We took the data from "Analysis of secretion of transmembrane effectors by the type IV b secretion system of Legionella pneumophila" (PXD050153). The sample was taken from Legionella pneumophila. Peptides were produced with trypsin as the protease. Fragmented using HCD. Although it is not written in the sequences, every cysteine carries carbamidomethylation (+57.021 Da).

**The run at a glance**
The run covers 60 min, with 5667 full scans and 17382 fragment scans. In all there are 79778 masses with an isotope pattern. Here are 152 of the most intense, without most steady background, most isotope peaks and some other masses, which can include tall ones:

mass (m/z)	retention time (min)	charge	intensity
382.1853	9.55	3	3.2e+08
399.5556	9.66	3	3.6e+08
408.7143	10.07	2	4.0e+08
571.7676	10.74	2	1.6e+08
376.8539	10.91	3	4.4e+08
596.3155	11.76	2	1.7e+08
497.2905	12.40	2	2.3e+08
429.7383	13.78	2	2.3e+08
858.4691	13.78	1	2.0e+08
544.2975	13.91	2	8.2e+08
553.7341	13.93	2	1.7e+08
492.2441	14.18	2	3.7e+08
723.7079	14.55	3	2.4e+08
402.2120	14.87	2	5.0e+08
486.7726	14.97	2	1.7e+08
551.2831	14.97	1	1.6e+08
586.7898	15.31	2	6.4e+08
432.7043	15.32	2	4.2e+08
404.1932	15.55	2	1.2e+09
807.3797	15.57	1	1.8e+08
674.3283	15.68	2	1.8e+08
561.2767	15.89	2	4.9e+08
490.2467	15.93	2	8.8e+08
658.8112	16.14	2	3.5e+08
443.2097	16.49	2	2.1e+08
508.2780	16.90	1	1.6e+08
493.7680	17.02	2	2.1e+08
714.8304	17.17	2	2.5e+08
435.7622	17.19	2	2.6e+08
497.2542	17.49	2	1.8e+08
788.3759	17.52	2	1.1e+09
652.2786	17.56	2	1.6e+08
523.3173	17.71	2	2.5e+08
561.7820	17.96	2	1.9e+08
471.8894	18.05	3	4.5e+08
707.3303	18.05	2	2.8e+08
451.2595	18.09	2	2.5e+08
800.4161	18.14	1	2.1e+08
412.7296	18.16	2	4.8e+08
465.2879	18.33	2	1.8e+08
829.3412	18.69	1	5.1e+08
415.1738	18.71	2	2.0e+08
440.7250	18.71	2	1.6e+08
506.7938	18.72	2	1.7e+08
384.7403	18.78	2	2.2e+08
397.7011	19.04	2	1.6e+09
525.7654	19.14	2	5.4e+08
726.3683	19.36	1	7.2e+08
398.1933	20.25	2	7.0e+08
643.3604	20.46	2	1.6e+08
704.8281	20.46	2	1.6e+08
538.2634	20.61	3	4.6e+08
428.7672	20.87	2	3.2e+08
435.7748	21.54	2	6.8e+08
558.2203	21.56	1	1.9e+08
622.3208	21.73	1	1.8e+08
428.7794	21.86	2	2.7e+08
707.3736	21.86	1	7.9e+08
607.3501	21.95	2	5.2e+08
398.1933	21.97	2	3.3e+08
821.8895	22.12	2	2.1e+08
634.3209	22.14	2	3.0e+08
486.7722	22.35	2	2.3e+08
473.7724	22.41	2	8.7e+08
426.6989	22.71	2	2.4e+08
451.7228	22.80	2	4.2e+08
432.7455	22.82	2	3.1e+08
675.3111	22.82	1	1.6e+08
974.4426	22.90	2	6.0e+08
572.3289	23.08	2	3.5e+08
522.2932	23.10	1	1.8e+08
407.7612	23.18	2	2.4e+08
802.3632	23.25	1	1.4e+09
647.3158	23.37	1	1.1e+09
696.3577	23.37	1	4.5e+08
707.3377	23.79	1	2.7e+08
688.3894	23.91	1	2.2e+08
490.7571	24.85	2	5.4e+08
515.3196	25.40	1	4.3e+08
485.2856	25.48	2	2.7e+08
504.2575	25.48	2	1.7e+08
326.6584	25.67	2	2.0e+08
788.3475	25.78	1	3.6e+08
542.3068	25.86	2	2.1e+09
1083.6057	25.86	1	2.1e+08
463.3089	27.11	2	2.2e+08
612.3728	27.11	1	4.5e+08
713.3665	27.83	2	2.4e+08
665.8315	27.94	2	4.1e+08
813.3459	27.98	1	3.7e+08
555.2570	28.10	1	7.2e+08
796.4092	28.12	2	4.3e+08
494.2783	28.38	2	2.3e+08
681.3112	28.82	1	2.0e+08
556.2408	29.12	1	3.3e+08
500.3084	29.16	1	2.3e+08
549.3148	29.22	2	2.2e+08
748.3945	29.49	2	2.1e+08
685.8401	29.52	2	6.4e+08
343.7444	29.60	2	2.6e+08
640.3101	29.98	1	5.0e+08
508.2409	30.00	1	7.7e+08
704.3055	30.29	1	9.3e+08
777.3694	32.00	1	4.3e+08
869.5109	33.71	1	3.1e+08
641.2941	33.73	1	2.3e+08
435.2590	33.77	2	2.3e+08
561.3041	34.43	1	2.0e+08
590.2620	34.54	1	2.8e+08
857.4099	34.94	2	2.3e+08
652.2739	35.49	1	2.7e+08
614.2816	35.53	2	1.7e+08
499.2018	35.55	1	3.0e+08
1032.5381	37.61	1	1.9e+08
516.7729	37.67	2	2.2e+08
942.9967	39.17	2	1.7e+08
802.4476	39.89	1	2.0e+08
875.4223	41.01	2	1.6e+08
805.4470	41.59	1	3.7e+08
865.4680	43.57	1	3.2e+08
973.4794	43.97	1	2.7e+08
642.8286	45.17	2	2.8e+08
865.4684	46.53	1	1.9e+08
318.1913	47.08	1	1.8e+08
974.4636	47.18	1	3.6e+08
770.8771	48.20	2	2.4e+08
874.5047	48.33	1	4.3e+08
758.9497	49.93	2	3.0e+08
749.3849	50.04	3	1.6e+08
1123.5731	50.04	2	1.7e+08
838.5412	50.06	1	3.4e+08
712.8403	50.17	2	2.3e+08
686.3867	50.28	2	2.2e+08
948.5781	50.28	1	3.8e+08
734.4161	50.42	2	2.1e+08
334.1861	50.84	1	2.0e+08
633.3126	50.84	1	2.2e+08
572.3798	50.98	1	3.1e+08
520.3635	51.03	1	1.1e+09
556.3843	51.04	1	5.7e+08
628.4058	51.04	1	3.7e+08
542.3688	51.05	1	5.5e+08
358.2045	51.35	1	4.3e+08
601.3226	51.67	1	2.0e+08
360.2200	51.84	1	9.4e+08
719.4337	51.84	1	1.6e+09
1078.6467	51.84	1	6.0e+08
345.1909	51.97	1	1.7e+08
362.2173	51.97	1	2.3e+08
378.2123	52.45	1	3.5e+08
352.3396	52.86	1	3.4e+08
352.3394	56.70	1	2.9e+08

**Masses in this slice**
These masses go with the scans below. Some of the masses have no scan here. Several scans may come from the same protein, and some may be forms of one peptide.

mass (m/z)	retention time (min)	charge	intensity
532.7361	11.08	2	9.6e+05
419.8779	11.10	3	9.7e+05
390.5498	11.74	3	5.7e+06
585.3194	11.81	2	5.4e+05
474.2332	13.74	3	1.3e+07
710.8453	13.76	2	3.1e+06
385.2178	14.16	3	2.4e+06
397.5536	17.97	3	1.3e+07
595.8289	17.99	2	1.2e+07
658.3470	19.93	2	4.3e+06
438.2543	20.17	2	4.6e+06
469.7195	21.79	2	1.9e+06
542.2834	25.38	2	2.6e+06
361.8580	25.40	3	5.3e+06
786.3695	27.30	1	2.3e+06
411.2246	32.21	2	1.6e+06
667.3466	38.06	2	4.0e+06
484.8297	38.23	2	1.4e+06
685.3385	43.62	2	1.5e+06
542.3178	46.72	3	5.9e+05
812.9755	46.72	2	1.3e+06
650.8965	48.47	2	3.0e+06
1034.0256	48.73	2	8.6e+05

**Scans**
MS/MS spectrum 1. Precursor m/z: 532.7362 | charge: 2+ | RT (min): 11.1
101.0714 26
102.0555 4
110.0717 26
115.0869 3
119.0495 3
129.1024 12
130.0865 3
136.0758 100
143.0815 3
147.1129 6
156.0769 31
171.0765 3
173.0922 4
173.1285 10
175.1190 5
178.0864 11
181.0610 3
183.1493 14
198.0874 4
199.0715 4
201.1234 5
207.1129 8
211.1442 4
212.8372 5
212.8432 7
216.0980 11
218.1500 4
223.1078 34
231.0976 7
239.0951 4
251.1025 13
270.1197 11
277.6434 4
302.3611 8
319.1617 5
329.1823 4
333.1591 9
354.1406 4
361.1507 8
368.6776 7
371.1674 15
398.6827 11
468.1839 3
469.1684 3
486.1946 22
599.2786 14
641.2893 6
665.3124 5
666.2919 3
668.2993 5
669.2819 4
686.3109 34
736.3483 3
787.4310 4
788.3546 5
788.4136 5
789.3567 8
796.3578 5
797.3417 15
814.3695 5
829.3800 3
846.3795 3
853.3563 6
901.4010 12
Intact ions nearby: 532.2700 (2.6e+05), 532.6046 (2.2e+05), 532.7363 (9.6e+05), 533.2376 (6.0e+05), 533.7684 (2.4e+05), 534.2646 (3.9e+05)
Matched peaks: 101.0714 (immonium Q) | 110.0717 (immonium H) | 136.0758 (immonium Y) | 156.0769 (y1) | 173.1285 (int(SL-CO)) | 198.0874 (int(SQ-H2O)) | 201.1234 (int(SL)) | 216.0980 (int(SQ)) | 223.1078 (a2) | 251.1025 (b2) | 270.1197 (y2) | 329.1823 (int(QSL)) | 354.1406 (y3-NH3) | 361.1507 (b3-H2O) | 371.1674 (y3) | 398.6827 (y7-H2O^2+) | 468.1839 (y4-H2O) | 469.1684 (y4-NH3) | 486.1946 (y4) | 599.2786 (y5) | 668.2993 (y6-H2O) | 669.2819 (y6-NH3) | 686.3109 (y6) | 796.3578 (y7-H2O) | 797.3417 (y7-NH3) | 814.3695 (y7) | 901.4010 (y8)
Possible identities:
- YSQSLDTNH - 99%

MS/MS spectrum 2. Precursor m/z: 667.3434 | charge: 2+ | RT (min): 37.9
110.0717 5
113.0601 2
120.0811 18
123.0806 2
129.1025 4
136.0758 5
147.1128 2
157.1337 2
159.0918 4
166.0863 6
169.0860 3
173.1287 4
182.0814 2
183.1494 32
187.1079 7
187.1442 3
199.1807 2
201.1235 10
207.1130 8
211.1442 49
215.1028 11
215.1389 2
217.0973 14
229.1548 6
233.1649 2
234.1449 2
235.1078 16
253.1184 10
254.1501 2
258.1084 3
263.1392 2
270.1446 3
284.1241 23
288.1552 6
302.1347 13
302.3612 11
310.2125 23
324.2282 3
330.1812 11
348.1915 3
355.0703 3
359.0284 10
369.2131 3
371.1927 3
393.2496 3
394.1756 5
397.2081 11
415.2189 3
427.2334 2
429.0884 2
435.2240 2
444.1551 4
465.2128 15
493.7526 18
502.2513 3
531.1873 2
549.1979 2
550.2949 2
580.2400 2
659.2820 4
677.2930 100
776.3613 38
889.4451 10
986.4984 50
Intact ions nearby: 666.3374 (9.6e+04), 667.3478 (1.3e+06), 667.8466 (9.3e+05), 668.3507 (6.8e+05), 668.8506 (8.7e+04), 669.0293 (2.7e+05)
Matched peaks: 120.0811 (immonium F) | 129.1025 (y1-H2O) | 147.1128 (y1) | 173.1287 (int(SL-CO)) | 183.1494 (int(LP-CO)) | 201.1235 (int(SL)) | 207.1130 (a2) | 211.1442 (int(LP)) | 217.0973 (b2-H2O) | 234.1449 (y2) | 235.1078 (b2) | 284.1241 (int(PDA)) | 310.2125 (int(PIV)) | 324.2282 (int(LPI)) | 330.1812 (b3-H2O) | 348.1915 (b3) | 394.1756 (y3) | 427.2334 (b4-H2O) | 444.1551 (int(PDAC)) | 465.2128 (y4) | 493.7526 (y9^2+) | 531.1873 (int(PDACS)) | 550.2949 (y10^2+) | 580.2400 (y5) | 659.2820 (y6-H2O) | 677.2930 (y6) | 776.3613 (y7) | 889.4451 (y8) | 986.4984 (y9)
Possible identities:
- FSLPIVPDACSK - 99%

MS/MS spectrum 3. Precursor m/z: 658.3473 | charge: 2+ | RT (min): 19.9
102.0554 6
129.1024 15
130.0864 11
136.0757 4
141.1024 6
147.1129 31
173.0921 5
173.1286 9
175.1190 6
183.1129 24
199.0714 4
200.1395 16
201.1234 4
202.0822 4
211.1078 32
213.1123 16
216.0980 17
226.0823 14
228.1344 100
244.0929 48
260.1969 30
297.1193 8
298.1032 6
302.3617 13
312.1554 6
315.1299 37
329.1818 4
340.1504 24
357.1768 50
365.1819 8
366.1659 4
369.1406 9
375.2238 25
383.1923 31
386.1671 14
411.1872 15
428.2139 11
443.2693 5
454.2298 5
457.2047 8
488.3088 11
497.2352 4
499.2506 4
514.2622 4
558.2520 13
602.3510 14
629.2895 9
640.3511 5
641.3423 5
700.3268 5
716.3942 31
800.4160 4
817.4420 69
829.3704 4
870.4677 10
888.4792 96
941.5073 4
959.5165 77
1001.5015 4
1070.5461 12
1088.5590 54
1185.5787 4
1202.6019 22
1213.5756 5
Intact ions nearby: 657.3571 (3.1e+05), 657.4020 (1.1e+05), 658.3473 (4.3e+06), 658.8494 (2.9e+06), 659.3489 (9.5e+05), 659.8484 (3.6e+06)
Matched peaks: 102.0554 (immonium E) | 129.1024 (y1-H2O) | 130.0864 (y1-NH3) | 147.1129 (y1) | 173.0921 (int(AT)) | 200.1395 (a2) | 211.1078 (b2-NH3) | 216.0980 (int(TN)) | 226.0823 (int(NE-H2O)) | 228.1344 (b2) | 244.0929 (int(NE)) | 260.1969 (y2) | 297.1193 (int(NEA-H2O)) | 315.1299 (int(NEA)) | 329.1818 (a3) | 340.1504 (b3-NH3) | 357.1768 (b3) | 375.2238 (y3) | 386.1671 (int(NEAA)) | 411.1872 (b4-NH3) | 428.2139 (b4) | 457.2047 (int(NNLD)) | 488.3088 (y4) | 499.2506 (b5) | 602.3510 (y5) | 716.3942 (y6) | 800.4160 (y7-NH3) | 817.4420 (y7) | 870.4677 (y8-H2O) | 888.4792 (y8) | 941.5073 (y9-H2O) | 959.5165 (y9) | 1070.5461 (y10-H2O) | 1088.5590 (y10) | 1185.5787 (y11-NH3) | 1202.6019 (y11)
Possible identities:
- INEAATNNLDIK - 99%

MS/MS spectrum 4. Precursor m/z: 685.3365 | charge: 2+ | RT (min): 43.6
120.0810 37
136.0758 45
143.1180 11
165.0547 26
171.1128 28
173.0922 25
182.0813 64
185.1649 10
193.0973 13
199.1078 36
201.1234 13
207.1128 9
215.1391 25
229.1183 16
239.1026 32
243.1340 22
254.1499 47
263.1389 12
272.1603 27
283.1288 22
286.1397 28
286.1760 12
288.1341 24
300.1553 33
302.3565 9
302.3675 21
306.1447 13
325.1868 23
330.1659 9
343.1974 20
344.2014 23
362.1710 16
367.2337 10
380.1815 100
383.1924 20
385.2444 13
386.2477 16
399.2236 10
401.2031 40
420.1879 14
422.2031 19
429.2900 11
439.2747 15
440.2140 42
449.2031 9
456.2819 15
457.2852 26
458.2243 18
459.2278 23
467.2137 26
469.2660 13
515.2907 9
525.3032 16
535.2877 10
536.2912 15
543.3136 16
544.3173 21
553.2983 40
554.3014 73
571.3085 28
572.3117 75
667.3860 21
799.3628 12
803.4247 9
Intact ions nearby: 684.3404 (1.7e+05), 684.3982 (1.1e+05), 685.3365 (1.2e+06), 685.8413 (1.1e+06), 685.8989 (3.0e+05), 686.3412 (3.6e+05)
Matched peaks: 120.0810 (immonium F) | 136.0758 (immonium Y) | 182.0813 (y1) | 254.1499 (b3-H2O) | 272.1603 (b3) | 283.1288 (y2) | 286.1397 (int(SPT)) | 300.1553 (int(LEG)) | 362.1710 (y3-H2O) | 380.1815 (y3) | 383.1924 (b4-H2O) | 401.2031 (b4) | 420.1879 (int(FANS)) | 440.2140 (b5-H2O) | 449.2031 (y4-H2O) | 458.2243 (b5) | 467.2137 (y4) | 543.3136 (a6) | 553.2983 (b6-H2O) | 571.3085 (b6) | 799.3628 (y7)
Possible identities:
- GTLEGIFANSPTY - 99%

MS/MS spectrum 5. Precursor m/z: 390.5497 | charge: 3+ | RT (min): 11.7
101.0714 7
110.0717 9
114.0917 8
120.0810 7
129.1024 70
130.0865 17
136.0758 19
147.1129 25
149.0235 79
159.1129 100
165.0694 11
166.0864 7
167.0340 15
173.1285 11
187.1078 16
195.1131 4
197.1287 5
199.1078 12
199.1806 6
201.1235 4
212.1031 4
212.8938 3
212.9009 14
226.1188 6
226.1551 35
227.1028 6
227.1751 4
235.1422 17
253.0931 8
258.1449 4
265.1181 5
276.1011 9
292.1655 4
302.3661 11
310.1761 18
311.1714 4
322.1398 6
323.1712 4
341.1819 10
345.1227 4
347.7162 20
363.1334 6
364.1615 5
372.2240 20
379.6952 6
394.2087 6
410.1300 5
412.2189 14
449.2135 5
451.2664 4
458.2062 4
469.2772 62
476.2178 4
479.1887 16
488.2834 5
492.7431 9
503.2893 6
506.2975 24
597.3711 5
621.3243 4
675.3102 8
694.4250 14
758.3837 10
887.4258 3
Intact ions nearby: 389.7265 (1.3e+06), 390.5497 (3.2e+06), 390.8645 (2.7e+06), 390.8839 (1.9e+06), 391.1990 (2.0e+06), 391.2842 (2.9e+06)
Matched peaks: 101.0714 (immonium Q) | 129.1024 (y1-H2O) | 130.0865 (y1-NH3) | 147.1129 (y1) | 212.1031 (b2-CH4SO) | 235.1422 (y4^2+) | 258.1449 (y2-NH3) | 276.1011 (b2) | 323.1712 (int(PPQ)) | 345.1227 (b3-H2O) | 347.7162 (y6^2+) | 363.1334 (b3) | 372.2240 (y3) | 412.2189 (b4-CH4SO) | 451.2664 (y4-H2O) | 458.2062 (b4-H2O) | 469.2772 (y4) | 476.2178 (b4) | 503.2893 (y9-NH3^2+) | 597.3711 (y5) | 694.4250 (y6)
Possible identities:
- M[Oxidation]QSLPKPPQK - 99%

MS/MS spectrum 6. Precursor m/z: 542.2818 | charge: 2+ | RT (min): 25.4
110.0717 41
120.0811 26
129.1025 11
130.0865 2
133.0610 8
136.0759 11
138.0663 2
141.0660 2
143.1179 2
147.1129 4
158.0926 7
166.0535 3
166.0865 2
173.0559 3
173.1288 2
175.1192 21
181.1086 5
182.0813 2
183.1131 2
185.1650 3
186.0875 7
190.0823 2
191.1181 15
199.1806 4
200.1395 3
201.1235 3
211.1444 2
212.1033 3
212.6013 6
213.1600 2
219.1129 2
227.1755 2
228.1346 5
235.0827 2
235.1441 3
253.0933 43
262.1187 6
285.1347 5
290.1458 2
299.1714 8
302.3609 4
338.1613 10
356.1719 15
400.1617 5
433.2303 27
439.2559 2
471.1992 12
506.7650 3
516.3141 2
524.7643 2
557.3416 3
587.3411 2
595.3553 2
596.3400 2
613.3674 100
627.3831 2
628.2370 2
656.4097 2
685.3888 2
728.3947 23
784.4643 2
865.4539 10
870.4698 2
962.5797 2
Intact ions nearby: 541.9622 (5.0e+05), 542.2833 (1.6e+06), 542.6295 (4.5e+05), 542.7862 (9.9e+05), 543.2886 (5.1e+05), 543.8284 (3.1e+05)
Matched peaks: 110.0717 (immonium H) | 120.0811 (immonium F) | 158.0926 (y1-NH3) | 175.1192 (y1) | 191.1181 (a2) | 199.1806 (int(LL-CO)) | 211.1444 (int(PL)) | 219.1129 (b2) | 227.1755 (int(LL)) | 253.0933 (int(HD)) | 285.1347 (int(FH)) | 290.1458 (y2) | 338.1613 (b3-H2O) | 356.1719 (b3) | 400.1617 (int(FHD)) | 433.2303 (y7^2+) | 439.2559 (int(DPLL)) | 471.1992 (b4) | 506.7650 (y8^2+) | 516.3141 (y4) | 595.3553 (y5-H2O) | 596.3400 (y5-NH3) | 613.3674 (y5) | 728.3947 (y6) | 865.4539 (y7)
Possible identities:
- AFHDPLLDR - 99%

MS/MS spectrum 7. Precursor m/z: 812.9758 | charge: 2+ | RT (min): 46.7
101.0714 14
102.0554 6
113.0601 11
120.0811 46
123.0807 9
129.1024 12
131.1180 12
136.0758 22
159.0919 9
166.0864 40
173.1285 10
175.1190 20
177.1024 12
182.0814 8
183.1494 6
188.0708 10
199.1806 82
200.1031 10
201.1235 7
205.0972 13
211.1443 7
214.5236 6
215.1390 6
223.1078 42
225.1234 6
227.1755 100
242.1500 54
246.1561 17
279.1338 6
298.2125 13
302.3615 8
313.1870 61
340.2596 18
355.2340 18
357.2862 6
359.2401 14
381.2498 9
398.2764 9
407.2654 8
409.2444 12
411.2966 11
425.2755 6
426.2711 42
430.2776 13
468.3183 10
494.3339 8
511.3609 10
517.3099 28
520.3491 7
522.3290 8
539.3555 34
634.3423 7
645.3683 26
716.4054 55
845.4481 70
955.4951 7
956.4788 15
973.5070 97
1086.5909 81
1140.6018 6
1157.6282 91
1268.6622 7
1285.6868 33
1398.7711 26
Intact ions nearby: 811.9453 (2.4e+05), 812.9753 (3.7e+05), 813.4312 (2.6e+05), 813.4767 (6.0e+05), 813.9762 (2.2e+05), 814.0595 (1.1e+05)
Matched peaks: 101.0714 (immonium Q) | 102.0554 (immonium E) | 175.1190 (y1) | 199.1806 (a2) | 200.1031 (int(QA)) | 227.1755 (b2) | 242.1500 (int(LQ)) | 246.1561 (y2) | 313.1870 (int(LQA)) | 340.2596 (b3) | 355.2340 (int(ILQ)) | 359.2401 (y3) | 426.2711 (int(ILQA)) | 430.2776 (y4) | 468.3183 (b4) | 511.3609 (a5) | 517.3099 (y5) | 522.3290 (b5-NH3) | 539.3555 (b5) | 634.3423 (y12-H2O^2+) | 645.3683 (y6) | 716.4054 (y7) | 845.4481 (y8) | 955.4951 (y9-H2O) | 956.4788 (y9-NH3) | 973.5070 (y9) | 1086.5909 (y10) | 1140.6018 (y11-NH3) | 1157.6282 (y11) | 1268.6622 (y12-NH3) | 1285.6868 (y12) | 1398.7711 (y13)
Possible identities:
- IILQALQEAQSALAR - 99%

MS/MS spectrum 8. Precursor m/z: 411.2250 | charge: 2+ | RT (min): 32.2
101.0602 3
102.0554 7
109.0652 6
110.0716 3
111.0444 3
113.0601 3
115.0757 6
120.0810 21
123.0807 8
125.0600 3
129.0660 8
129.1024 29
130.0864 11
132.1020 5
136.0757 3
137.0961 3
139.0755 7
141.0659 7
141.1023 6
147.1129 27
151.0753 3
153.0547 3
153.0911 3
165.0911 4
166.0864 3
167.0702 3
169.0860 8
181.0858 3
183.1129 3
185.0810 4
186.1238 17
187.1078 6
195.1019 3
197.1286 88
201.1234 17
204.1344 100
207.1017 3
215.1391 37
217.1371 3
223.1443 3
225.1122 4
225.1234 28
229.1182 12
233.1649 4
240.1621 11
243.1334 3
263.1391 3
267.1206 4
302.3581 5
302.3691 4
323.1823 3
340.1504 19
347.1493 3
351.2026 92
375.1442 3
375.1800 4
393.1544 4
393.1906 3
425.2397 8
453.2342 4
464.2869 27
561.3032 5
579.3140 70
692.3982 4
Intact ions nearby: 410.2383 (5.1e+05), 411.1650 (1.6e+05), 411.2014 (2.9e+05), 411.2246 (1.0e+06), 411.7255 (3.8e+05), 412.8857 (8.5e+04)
Matched peaks: 102.0554 (a1) | 120.0810 (immonium F) | 129.1024 (y1-H2O) | 130.0864 (y1-NH3) | 147.1129 (y1) | 186.1238 (y2-H2O) | 187.1078 (y2-NH3) | 201.1234 (int(LD-CO)) | 204.1344 (y2) | 215.1391 (a2) | 225.1234 (b2-H2O) | 229.1182 (int(LD)) | 243.1334 (b2) | 340.1504 (b3-H2O) | 351.2026 (y3) | 453.2342 (b4-H2O) | 464.2869 (y4) | 561.3032 (y5-H2O) | 579.3140 (y5) | 692.3982 (y6)
Possible identities:
- ELDLFGK - 99%

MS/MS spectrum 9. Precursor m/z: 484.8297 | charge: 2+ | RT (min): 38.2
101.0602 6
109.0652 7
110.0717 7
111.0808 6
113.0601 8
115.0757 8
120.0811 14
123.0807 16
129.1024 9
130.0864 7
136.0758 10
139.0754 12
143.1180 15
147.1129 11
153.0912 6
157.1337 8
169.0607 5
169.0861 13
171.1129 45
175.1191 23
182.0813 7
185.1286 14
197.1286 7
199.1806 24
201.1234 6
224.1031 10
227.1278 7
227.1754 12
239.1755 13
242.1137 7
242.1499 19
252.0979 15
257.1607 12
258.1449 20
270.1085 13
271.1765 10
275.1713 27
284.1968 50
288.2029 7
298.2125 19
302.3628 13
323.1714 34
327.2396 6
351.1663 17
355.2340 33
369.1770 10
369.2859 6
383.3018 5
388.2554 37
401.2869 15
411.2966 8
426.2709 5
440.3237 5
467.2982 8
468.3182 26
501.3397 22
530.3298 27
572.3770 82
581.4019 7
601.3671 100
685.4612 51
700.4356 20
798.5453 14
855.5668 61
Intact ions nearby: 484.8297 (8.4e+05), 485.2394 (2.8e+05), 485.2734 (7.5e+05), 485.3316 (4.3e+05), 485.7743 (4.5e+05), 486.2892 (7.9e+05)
Matched peaks: 129.1024 (y1-H2O) | 130.0864 (y1-NH3) | 143.1180 (a2) | 147.1129 (y1) | 157.1337 (int(IA-CO)) | 171.1129 (b2) | 185.1286 (int(IA)) | 199.1806 (int(LI-CO)) | 227.1754 (int(LI)) | 242.1499 (int(IQ)) | 257.1607 (y2-H2O) | 258.1449 (y2-NH3) | 275.1713 (y2) | 284.1968 (b3) | 298.2125 (int(LIA)) | 355.2340 (int(IIQ)) | 388.2554 (y3) | 411.2966 (int(LIAI)) | 426.2709 (int(AIIQ)) | 440.3237 (a5) | 468.3182 (b5) | 501.3397 (y4) | 572.3770 (y5) | 581.4019 (b6) | 685.4612 (y6) | 798.5453 (y7) | 855.5668 (y8)
Possible identities:
- IGLIAIIQK - 99%

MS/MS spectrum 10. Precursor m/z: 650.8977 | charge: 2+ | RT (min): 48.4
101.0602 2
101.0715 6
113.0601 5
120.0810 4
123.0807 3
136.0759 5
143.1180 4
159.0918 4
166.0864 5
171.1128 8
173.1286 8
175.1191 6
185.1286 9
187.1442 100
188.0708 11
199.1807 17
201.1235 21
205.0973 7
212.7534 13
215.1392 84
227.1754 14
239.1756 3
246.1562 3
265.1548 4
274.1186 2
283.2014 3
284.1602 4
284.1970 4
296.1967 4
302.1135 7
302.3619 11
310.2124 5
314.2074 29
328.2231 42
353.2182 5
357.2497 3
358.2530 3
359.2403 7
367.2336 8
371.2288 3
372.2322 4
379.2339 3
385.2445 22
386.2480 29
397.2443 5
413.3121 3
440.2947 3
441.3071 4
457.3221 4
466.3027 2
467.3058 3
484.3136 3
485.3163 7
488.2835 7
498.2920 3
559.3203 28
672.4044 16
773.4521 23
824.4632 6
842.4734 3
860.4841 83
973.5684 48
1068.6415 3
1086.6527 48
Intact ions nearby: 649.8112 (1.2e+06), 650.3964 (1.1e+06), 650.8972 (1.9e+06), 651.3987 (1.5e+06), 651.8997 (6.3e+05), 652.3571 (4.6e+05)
Matched peaks: 173.1286 (int(LS-CO)) | 175.1191 (y1) | 185.1286 (int(IA)) | 187.1442 (a2) | 199.1807 (int(IL-CO)) | 201.1235 (int(LS)) | 215.1392 (b2) | 227.1754 (int(IL)) | 246.1562 (y2) | 296.1967 (int(LLS-H2O)) | 310.2124 (b3-H2O) | 314.2074 (int(LLS)) | 328.2231 (b3) | 359.2403 (y3) | 413.3121 (a4) | 441.3071 (b4) | 488.2835 (y4) | 559.3203 (y5) | 672.4044 (y6) | 773.4521 (y7) | 842.4734 (y8-H2O) | 860.4841 (y8) | 973.5684 (y9) | 1068.6415 (y10-H2O) | 1086.6527 (y10)
Possible identities:
- TILLSTIAEIAR - 99%

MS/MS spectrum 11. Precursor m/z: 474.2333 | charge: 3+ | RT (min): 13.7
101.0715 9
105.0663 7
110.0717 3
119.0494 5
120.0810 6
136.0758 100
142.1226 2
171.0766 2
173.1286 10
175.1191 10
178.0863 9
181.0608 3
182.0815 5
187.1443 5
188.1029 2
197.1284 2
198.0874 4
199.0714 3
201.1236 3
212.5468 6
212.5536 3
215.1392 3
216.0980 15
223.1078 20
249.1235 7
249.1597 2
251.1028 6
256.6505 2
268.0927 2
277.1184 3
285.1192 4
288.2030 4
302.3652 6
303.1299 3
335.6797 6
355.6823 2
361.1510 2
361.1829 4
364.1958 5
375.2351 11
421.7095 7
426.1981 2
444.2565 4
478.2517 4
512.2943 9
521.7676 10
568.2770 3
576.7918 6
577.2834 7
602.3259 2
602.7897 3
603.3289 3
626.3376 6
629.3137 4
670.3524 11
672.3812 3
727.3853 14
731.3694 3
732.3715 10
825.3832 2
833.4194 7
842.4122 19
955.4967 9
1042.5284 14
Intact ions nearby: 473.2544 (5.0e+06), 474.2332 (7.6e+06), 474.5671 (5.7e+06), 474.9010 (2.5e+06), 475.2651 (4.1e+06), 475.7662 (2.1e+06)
Against scan 1, the neutral mass is about 356.22 Da heavier. Shared peaks include that scan's b2. Shifted by that mass: that scan's y1 to 512.2943 (y4 here), y2 to 626.3376 (y5 here), y3 to 727.3853 (y6 here), y4 to 842.4122 (y7 here), y5 to 955.4967 (y8 here).
Matched peaks: 101.0715 (immonium Q) | 110.0717 (immonium H) | 136.0758 (immonium Y) | 173.1286 (int(SL-CO)) | 175.1191 (y1) | 188.1029 (int(SQ-CO)) | 198.0874 (int(SQ-H2O)) | 201.1236 (int(SL)) | 216.0980 (int(SQ)) | 223.1078 (a2) | 251.1028 (b2) | 256.6505 (y4^2+) | 285.1192 (int(SQS-H2O)) | 288.2030 (y2) | 303.1299 (int(SQS)) | 355.6823 (y6-NH3^2+) | 361.1510 (b3-H2O) | 364.1958 (y6^2+) | 375.2351 (y3) | 421.7095 (y7^2+) | 478.2517 (y8^2+) | 512.2943 (y4) | 521.7676 (y9^2+) | 576.7918 (y10-H2O^2+) | 577.2834 (y10-NH3^2+) | 626.3376 (y5) | 629.3137 (y11^2+) | 727.3853 (y6) | 825.3832 (y7-NH3) | 842.4122 (y7) | 955.4967 (y8) | 1042.5284 (y9)
Possible identities:
- YSQSLDTNHSLR - 99%

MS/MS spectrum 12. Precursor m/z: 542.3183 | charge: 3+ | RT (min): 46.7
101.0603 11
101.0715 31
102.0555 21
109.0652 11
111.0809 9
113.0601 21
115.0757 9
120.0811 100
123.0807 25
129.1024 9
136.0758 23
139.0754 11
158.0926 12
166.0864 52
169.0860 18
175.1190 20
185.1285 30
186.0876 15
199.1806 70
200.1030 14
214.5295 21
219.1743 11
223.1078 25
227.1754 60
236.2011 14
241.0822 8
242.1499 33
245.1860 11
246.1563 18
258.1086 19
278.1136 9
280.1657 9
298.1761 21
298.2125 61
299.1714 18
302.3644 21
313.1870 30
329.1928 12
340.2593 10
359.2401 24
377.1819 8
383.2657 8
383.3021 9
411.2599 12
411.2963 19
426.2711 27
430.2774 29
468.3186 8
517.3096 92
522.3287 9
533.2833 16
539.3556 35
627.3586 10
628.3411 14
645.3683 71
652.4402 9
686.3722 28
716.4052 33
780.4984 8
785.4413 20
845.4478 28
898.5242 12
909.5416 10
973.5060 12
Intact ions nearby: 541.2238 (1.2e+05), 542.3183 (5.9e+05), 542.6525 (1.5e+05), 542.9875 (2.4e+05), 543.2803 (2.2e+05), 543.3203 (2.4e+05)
The same neutral mass as scan 7, at another charge and at about the same time. Recurring here: scan 7's y2, y3, y4, y5, y6, y7, y8 and y9.
Matched peaks: 101.0715 (immonium Q) | 102.0555 (immonium E) | 158.0926 (y1-NH3) | 175.1190 (y1) | 199.1806 (a2) | 227.1754 (b2) | 246.1563 (y2) | 313.1870 (int(LQA)) | 340.2593 (b3) | 359.2401 (y3) | 426.2711 (int(ILQA)) | 430.2774 (y4) | 468.3186 (b4) | 517.3096 (y5) | 522.3287 (b5-NH3) | 539.3556 (b5) | 627.3586 (y6-H2O) | 628.3411 (y6-NH3) | 645.3683 (y6) | 652.4402 (b6) | 716.4052 (y7) | 780.4984 (b7) | 845.4478 (y8) | 909.5416 (b8) | 973.5060 (y9)
Possible identities:
- IILQALQEAQSALAR - 99%

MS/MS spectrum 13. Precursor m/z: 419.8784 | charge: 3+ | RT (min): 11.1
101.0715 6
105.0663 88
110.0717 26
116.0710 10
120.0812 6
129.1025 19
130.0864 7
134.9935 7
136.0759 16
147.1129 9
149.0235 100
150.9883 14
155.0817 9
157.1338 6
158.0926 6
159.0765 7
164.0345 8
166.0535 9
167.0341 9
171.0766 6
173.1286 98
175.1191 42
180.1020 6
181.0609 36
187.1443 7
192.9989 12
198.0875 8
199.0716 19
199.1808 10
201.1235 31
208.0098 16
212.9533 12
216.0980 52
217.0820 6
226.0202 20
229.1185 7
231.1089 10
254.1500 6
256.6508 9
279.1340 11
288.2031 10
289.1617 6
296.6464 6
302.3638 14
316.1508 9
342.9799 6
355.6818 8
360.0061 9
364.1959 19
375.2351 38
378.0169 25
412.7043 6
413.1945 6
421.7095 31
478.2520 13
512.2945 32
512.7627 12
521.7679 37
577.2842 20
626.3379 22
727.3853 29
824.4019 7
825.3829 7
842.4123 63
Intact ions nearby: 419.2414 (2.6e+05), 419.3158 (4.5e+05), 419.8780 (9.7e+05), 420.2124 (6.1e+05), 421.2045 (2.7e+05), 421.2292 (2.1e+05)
Relative to scan 11, the neutral mass is about 163.06 Da lighter. Shared peaks include that scan's y4^2+, y5, y6, y6^2+, y7, y7^2+, y8^2+ and y9^2+.
Matched peaks: 101.0715 (immonium Q) | 110.0717 (immonium H) | 158.0926 (y1-NH3) | 173.1286 (int(SL-CO)) | 175.1191 (y1) | 198.0875 (b2-H2O) | 199.0716 (b2-NH3) | 201.1235 (int(SL)) | 216.0980 (b2) | 217.0820 (int(DT)) | 229.1185 (int(LD)) | 256.6508 (y4^2+) | 288.2031 (y2) | 316.1508 (int(SLD)) | 355.6818 (y6-NH3^2+) | 364.1959 (y6^2+) | 375.2351 (y3) | 412.7043 (y7-H2O^2+) | 413.1945 (y7-NH3^2+) | 421.7095 (y7^2+) | 478.2520 (y8^2+) | 512.2945 (y4) | 512.7627 (y9-H2O^2+) | 521.7679 (y9^2+) | 577.2842 (y10-NH3^2+) | 626.3379 (y5) | 727.3853 (y6) | 824.4019 (y7-H2O) | 825.3829 (y7-NH3) | 842.4123 (y7)
Possible identities:
- SQSLDTNHSLR - 99%

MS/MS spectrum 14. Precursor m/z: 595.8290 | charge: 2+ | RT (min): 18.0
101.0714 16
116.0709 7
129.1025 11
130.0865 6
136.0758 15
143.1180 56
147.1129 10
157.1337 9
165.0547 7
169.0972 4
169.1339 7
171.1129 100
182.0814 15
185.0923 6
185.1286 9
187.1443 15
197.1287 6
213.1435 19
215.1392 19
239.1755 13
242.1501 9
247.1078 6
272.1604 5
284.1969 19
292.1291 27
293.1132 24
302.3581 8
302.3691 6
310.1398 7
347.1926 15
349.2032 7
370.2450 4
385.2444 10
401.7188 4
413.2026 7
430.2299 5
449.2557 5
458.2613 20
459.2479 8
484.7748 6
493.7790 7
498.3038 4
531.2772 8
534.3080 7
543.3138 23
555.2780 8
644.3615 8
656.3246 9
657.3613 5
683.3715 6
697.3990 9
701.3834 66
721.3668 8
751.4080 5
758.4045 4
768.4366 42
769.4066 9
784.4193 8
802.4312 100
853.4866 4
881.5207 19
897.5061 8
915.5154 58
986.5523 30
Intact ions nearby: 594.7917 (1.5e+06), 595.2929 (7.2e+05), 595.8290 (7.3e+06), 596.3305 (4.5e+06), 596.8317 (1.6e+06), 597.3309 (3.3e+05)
Matched peaks: 101.0714 (immonium Q) | 136.0758 (immonium Y) | 182.0814 (y1) | 292.1291 (y2-H2O) | 293.1132 (y2-NH3) | 310.1398 (y2) | 349.2032 (b7^2+) | 370.2450 (b4) | 498.3038 (b5) | 697.3990 (b7) | 751.4080 (b8-NH3) | 768.4366 (b8) | 881.5207 (b9)
Possible identities:
- KAVAQQAAIQY - 90%

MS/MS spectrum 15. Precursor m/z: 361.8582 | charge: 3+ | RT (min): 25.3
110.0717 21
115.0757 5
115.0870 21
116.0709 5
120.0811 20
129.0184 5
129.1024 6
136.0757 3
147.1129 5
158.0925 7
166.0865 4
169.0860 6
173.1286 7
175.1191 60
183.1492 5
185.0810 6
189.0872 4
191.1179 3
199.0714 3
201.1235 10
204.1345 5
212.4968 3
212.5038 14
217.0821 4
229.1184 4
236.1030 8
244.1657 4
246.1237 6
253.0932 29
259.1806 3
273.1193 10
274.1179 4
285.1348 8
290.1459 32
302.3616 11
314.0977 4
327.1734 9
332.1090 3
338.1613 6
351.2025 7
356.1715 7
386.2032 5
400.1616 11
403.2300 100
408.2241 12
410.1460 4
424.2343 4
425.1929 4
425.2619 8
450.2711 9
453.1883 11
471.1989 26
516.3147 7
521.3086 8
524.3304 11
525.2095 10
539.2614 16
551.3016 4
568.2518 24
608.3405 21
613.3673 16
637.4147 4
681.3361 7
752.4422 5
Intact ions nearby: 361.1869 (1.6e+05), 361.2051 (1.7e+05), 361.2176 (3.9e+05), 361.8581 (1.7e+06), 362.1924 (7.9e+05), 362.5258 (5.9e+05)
Same neutral mass as scan 6, at another charge and at about the same time. The peaks in common include that scan's b3, b4, y1, y2, y4 and y5.
Matched peaks: 110.0717 (immonium H) | 120.0811 (immonium F) | 158.0925 (y1-NH3) | 175.1191 (y1) | 191.1179 (a2) | 201.1235 (int(LD-CO)) | 229.1184 (int(LD)) | 236.1030 (b4^2+) | 253.0932 (int(HD)) | 273.1193 (y2-NH3) | 285.1348 (int(FH)) | 290.1459 (y2) | 338.1613 (b3-H2O) | 356.1715 (b3) | 386.2032 (y3-NH3) | 400.1616 (int(FHD)) | 403.2300 (y3) | 453.1883 (b4-H2O) | 471.1989 (b4) | 516.3147 (y4) | 568.2518 (b5) | 613.3673 (y5) | 681.3361 (b6)
Possible identities:
- AFHDPLLDR - 99%

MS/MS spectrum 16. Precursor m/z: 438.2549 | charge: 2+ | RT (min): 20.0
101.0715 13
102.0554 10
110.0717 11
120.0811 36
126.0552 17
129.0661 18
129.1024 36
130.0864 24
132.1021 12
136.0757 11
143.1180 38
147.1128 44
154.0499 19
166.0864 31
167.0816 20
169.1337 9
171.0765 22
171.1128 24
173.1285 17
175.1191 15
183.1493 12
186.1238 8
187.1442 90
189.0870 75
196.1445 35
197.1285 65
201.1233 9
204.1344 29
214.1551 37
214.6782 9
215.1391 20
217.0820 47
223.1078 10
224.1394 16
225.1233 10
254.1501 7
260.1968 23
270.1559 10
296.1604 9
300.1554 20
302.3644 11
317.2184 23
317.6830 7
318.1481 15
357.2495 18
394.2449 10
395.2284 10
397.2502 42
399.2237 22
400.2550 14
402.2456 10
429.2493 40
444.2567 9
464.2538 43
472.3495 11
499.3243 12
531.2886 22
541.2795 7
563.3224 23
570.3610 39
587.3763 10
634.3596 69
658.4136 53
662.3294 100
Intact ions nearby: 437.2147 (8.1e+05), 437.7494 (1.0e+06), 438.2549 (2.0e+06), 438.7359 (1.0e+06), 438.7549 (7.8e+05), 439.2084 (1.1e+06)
Matched peaks: 101.0715 (a1) | 129.1024 (y1-H2O) | 130.0864 (y1-NH3) | 147.1128 (y1) | 186.1238 (y2-H2O) | 204.1344 (y2) | 214.1551 (a2) | 224.1394 (b2-H2O) | 225.1233 (b2-NH3) | 296.1604 (b3-NH3) | 317.2184 (y3) | 317.6830 (y6^2+) | 318.1481 (int(AVM[Oxidation])) | 394.2449 (b4-H2O) | 395.2284 (b4-NH3) | 400.2550 (y4-CH4SO) | 429.2493 (precursor-H2O^2+) | 464.2538 (y4) | 499.3243 (y5-CH4SO) | 541.2795 (b5-H2O) | 563.3224 (y5) | 570.3610 (y6-CH4SO) | 634.3596 (y6)
Possible identities:
- QIAVM[Oxidation]LGK - 99%

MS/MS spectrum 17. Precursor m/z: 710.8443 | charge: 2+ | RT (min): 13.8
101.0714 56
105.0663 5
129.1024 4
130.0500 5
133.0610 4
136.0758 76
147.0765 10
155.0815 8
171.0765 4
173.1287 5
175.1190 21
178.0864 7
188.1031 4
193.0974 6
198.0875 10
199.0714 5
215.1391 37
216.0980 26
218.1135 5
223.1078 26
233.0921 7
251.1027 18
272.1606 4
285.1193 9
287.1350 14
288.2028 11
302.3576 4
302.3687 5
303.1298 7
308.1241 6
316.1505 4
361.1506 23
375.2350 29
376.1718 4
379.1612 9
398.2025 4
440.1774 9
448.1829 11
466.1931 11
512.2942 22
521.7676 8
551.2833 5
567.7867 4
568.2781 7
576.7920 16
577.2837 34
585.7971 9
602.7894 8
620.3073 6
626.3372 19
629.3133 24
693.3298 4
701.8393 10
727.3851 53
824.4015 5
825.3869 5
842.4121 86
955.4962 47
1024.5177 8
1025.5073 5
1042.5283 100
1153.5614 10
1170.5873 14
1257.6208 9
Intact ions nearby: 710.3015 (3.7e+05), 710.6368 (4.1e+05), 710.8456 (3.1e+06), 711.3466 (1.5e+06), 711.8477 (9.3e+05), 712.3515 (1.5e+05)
Same neutral mass as scan 11, in a different charge state and at about the same time. The peaks in common include scan 11's y4, y5, y6, y7, y8, y9, y9^2+ and y11^2+.
Matched peaks: 101.0714 (immonium Q) | 136.0758 (immonium Y) | 175.1190 (y1) | 188.1031 (int(SQ-CO)) | 198.0875 (int(SQ-H2O)) | 216.0980 (int(SQ)) | 223.1078 (a2) | 233.0921 (b2-H2O) | 251.1027 (b2) | 285.1193 (int(SQS-H2O)) | 288.2028 (y2) | 303.1298 (int(SQS)) | 316.1505 (int(SLD)) | 361.1506 (b3-H2O) | 375.2350 (y3) | 379.1612 (b3) | 448.1829 (b4-H2O) | 466.1931 (b4) | 512.2942 (y4) | 521.7676 (y9^2+) | 576.7920 (y10-H2O^2+) | 577.2837 (y10-NH3^2+) | 585.7971 (y10^2+) | 620.3073 (y11-H2O^2+) | 626.3372 (y5) | 629.3133 (y11^2+) | 701.8393 (precursor-H2O^2+) | 727.3851 (y6) | 824.4015 (y7-H2O) | 825.3869 (y7-NH3) | 842.4121 (y7) | 955.4962 (y8) | 1024.5177 (y9-H2O) | 1025.5073 (y9-NH3) | 1042.5283 (y9) | 1153.5614 (y10-NH3) | 1170.5873 (y10) | 1257.6208 (y11)
Possible identities:
- YSQSLDTNHSLR - 99%

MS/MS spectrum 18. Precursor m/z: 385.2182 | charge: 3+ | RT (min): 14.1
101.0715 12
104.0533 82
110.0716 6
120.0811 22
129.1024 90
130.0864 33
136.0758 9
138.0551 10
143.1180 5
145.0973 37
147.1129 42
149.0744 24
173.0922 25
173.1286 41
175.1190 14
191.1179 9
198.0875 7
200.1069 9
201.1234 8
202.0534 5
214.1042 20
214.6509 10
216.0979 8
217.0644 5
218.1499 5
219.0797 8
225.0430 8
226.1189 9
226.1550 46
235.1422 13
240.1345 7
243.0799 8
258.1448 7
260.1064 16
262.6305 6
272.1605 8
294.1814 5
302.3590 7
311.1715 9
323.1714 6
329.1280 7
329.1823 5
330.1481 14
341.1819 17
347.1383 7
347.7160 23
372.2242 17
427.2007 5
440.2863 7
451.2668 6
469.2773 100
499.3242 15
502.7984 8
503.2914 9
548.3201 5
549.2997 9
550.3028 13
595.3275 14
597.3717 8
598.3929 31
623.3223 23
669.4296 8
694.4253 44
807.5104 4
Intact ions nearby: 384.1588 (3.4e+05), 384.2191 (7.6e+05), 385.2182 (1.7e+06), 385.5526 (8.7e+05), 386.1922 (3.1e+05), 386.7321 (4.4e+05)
Relative to scan 5, the neutral mass is about 15.99 Da lighter. The peaks in common include scan 5's y1, y3, y4, y4^2+, y5, y6 and y6^2+. Moved by the same mass: that scan's b2 to 260.1064, b3 to 347.1383.
Matched peaks: 101.0715 (immonium Q) | 104.0533 (immonium M) | 129.1024 (y1-H2O) | 130.0864 (y1-NH3) | 147.1129 (y1) | 235.1422 (y4^2+) | 243.0799 (b2-NH3) | 258.1448 (y2-NH3) | 260.1064 (b2) | 311.1715 (int(QSL-H2O)) | 323.1714 (int(PPQ)) | 329.1280 (b3-H2O) | 329.1823 (int(QSL)) | 347.1383 (b3) | 347.7160 (y6^2+) | 372.2242 (y3) | 451.2668 (y4-H2O) | 469.2773 (y4) | 502.7984 (y9-H2O^2+) | 503.2914 (y9-NH3^2+) | 548.3201 (int(PKPPQ)) | 597.3717 (y5) | 694.4253 (y6) | 807.5104 (y7)
Possible identities:
- MQSLPKPPQK - 99%

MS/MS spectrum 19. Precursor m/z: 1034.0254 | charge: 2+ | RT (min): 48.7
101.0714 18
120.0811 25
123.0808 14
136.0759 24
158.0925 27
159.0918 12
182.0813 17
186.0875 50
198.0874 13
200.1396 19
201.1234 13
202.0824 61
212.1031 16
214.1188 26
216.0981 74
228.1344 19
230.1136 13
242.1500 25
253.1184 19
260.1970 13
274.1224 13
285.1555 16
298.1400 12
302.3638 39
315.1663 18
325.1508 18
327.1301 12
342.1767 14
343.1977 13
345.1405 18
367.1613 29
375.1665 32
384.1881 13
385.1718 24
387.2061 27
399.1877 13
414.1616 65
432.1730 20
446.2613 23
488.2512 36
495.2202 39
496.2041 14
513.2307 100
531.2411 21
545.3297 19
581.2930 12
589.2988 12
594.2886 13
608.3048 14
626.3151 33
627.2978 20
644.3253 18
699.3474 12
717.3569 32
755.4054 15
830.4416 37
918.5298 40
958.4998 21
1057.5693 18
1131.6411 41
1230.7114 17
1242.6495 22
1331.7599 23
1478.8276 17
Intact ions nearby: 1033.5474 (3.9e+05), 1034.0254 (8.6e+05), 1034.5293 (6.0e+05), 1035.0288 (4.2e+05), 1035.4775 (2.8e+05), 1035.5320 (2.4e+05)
Matched peaks: 101.0714 (immonium Q) | 136.0759 (immonium Y) | 182.0813 (y1) | 198.0874 (b2-H2O) | 216.0981 (b2) | 253.1184 (y2) | 285.1555 (int(VNA)) | 327.1301 (b3-H2O) | 342.1767 (int(QVN)) | 343.1977 (int(ITQ)) | 345.1405 (b3) | 367.1613 (y3) | 375.1665 (int(PNY)) | 414.1616 (b4-H2O) | 432.1730 (b4) | 488.2512 (int(LPNY)) | 513.2307 (b5-H2O) | 531.2411 (b5) | 589.2988 (int(PNYIT)) | 594.2886 (y5) | 626.3151 (b6-H2O) | 627.2978 (b6-NH3) | 644.3253 (b6) | 717.3569 (int(PNYITQ))
Possible identities:
- NTESVLPNYITQIQVNAY - 98%

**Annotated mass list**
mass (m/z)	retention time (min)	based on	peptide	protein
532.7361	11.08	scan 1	YSQSLDTNH	Multidrug efflux MFS outer membrane protein (RND family) (Q5ZXR9)
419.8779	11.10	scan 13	SQSLDTNHSLR	Multidrug efflux MFS outer membrane protein (RND family) (Q5ZXR9)
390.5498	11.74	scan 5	M[Oxidation]QSLPKPPQK	Multidrug efflux MFS outer membrane protein (RND family) (Q5ZXR9)
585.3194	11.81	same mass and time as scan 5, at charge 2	M[Oxidation]QSLPKPPQK	Multidrug efflux MFS outer membrane protein (RND family) (Q5ZXR9)
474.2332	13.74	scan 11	YSQSLDTNHSLR	Multidrug efflux MFS outer membrane protein (RND family) (Q5ZXR9)
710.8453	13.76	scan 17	YSQSLDTNHSLR	Multidrug efflux MFS outer membrane protein (RND family) (Q5ZXR9)
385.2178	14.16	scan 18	MQSLPKPPQK	Multidrug efflux MFS outer membrane protein (RND family) (Q5ZXR9)
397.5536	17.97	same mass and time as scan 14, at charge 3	KAVAQQAAIQY	Multidrug efflux MFS outer membrane protein (RND family) (Q5ZXR9)
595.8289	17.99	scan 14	KAVAQQAAIQY	Multidrug efflux MFS outer membrane protein (RND family) (Q5ZXR9)
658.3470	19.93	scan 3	INEAATNNLDIK	Multidrug efflux MFS outer membrane protein (RND family) (Q5ZXR9)
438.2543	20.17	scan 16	QIAVM[Oxidation]LGK	Multidrug efflux MFS outer membrane protein (RND family) (Q5ZXR9)
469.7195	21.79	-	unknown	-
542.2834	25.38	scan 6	AFHDPLLDR	Multidrug efflux MFS outer membrane protein (RND family) (Q5ZXR9)
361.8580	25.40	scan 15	AFHDPLLDR	Multidrug efflux MFS outer membrane protein (RND family) (Q5ZXR9)
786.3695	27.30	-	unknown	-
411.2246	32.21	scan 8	ELDLFGK	Multidrug efflux MFS outer membrane protein (RND family) (Q5ZXR9)
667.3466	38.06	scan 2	FSLPIVPDACSK	nuoM
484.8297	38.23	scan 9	IGLIAIIQK	nuoM
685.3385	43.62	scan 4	GTLEGIFANSPTY	Multidrug efflux MFS outer membrane protein (RND family) (Q5ZXR9)
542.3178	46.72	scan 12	IILQALQEAQSALAR	Multidrug efflux MFS outer membrane protein (RND family) (Q5ZXR9)
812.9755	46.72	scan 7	IILQALQEAQSALAR	Multidrug efflux MFS outer membrane protein (RND family) (Q5ZXR9)
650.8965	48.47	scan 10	TILLSTIAEIAR	Multidrug efflux MFS outer membrane protein (RND family) (Q5ZXR9)
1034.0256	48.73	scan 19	NTESVLPNYITQIQVNAY	Multidrug efflux MFS outer membrane protein (RND family) (Q5ZXR9)

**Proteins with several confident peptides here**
- Scans 1, 3, 4, 5, 6, 7, 8, 10, 11, 12, 13, 14, 15, 16, 17, 18 and 19: 13 peptides of Multidrug efflux MFS outer membrane protein (RND family) (lpg0662, Q5ZXR9). These scans cover residues 56-64, 66-77, 115-127, 146-152, 173-184, 236-261, 273-282, 372-382 and 385-411 of its 479 residues.
- Scans 2 and 9: 2 peptides of NADH-quinone oxidoreductase subunit M (nuoM, A0A128Z7E7). These scans cover residues 260-271 and 287-295 of its 501 residues.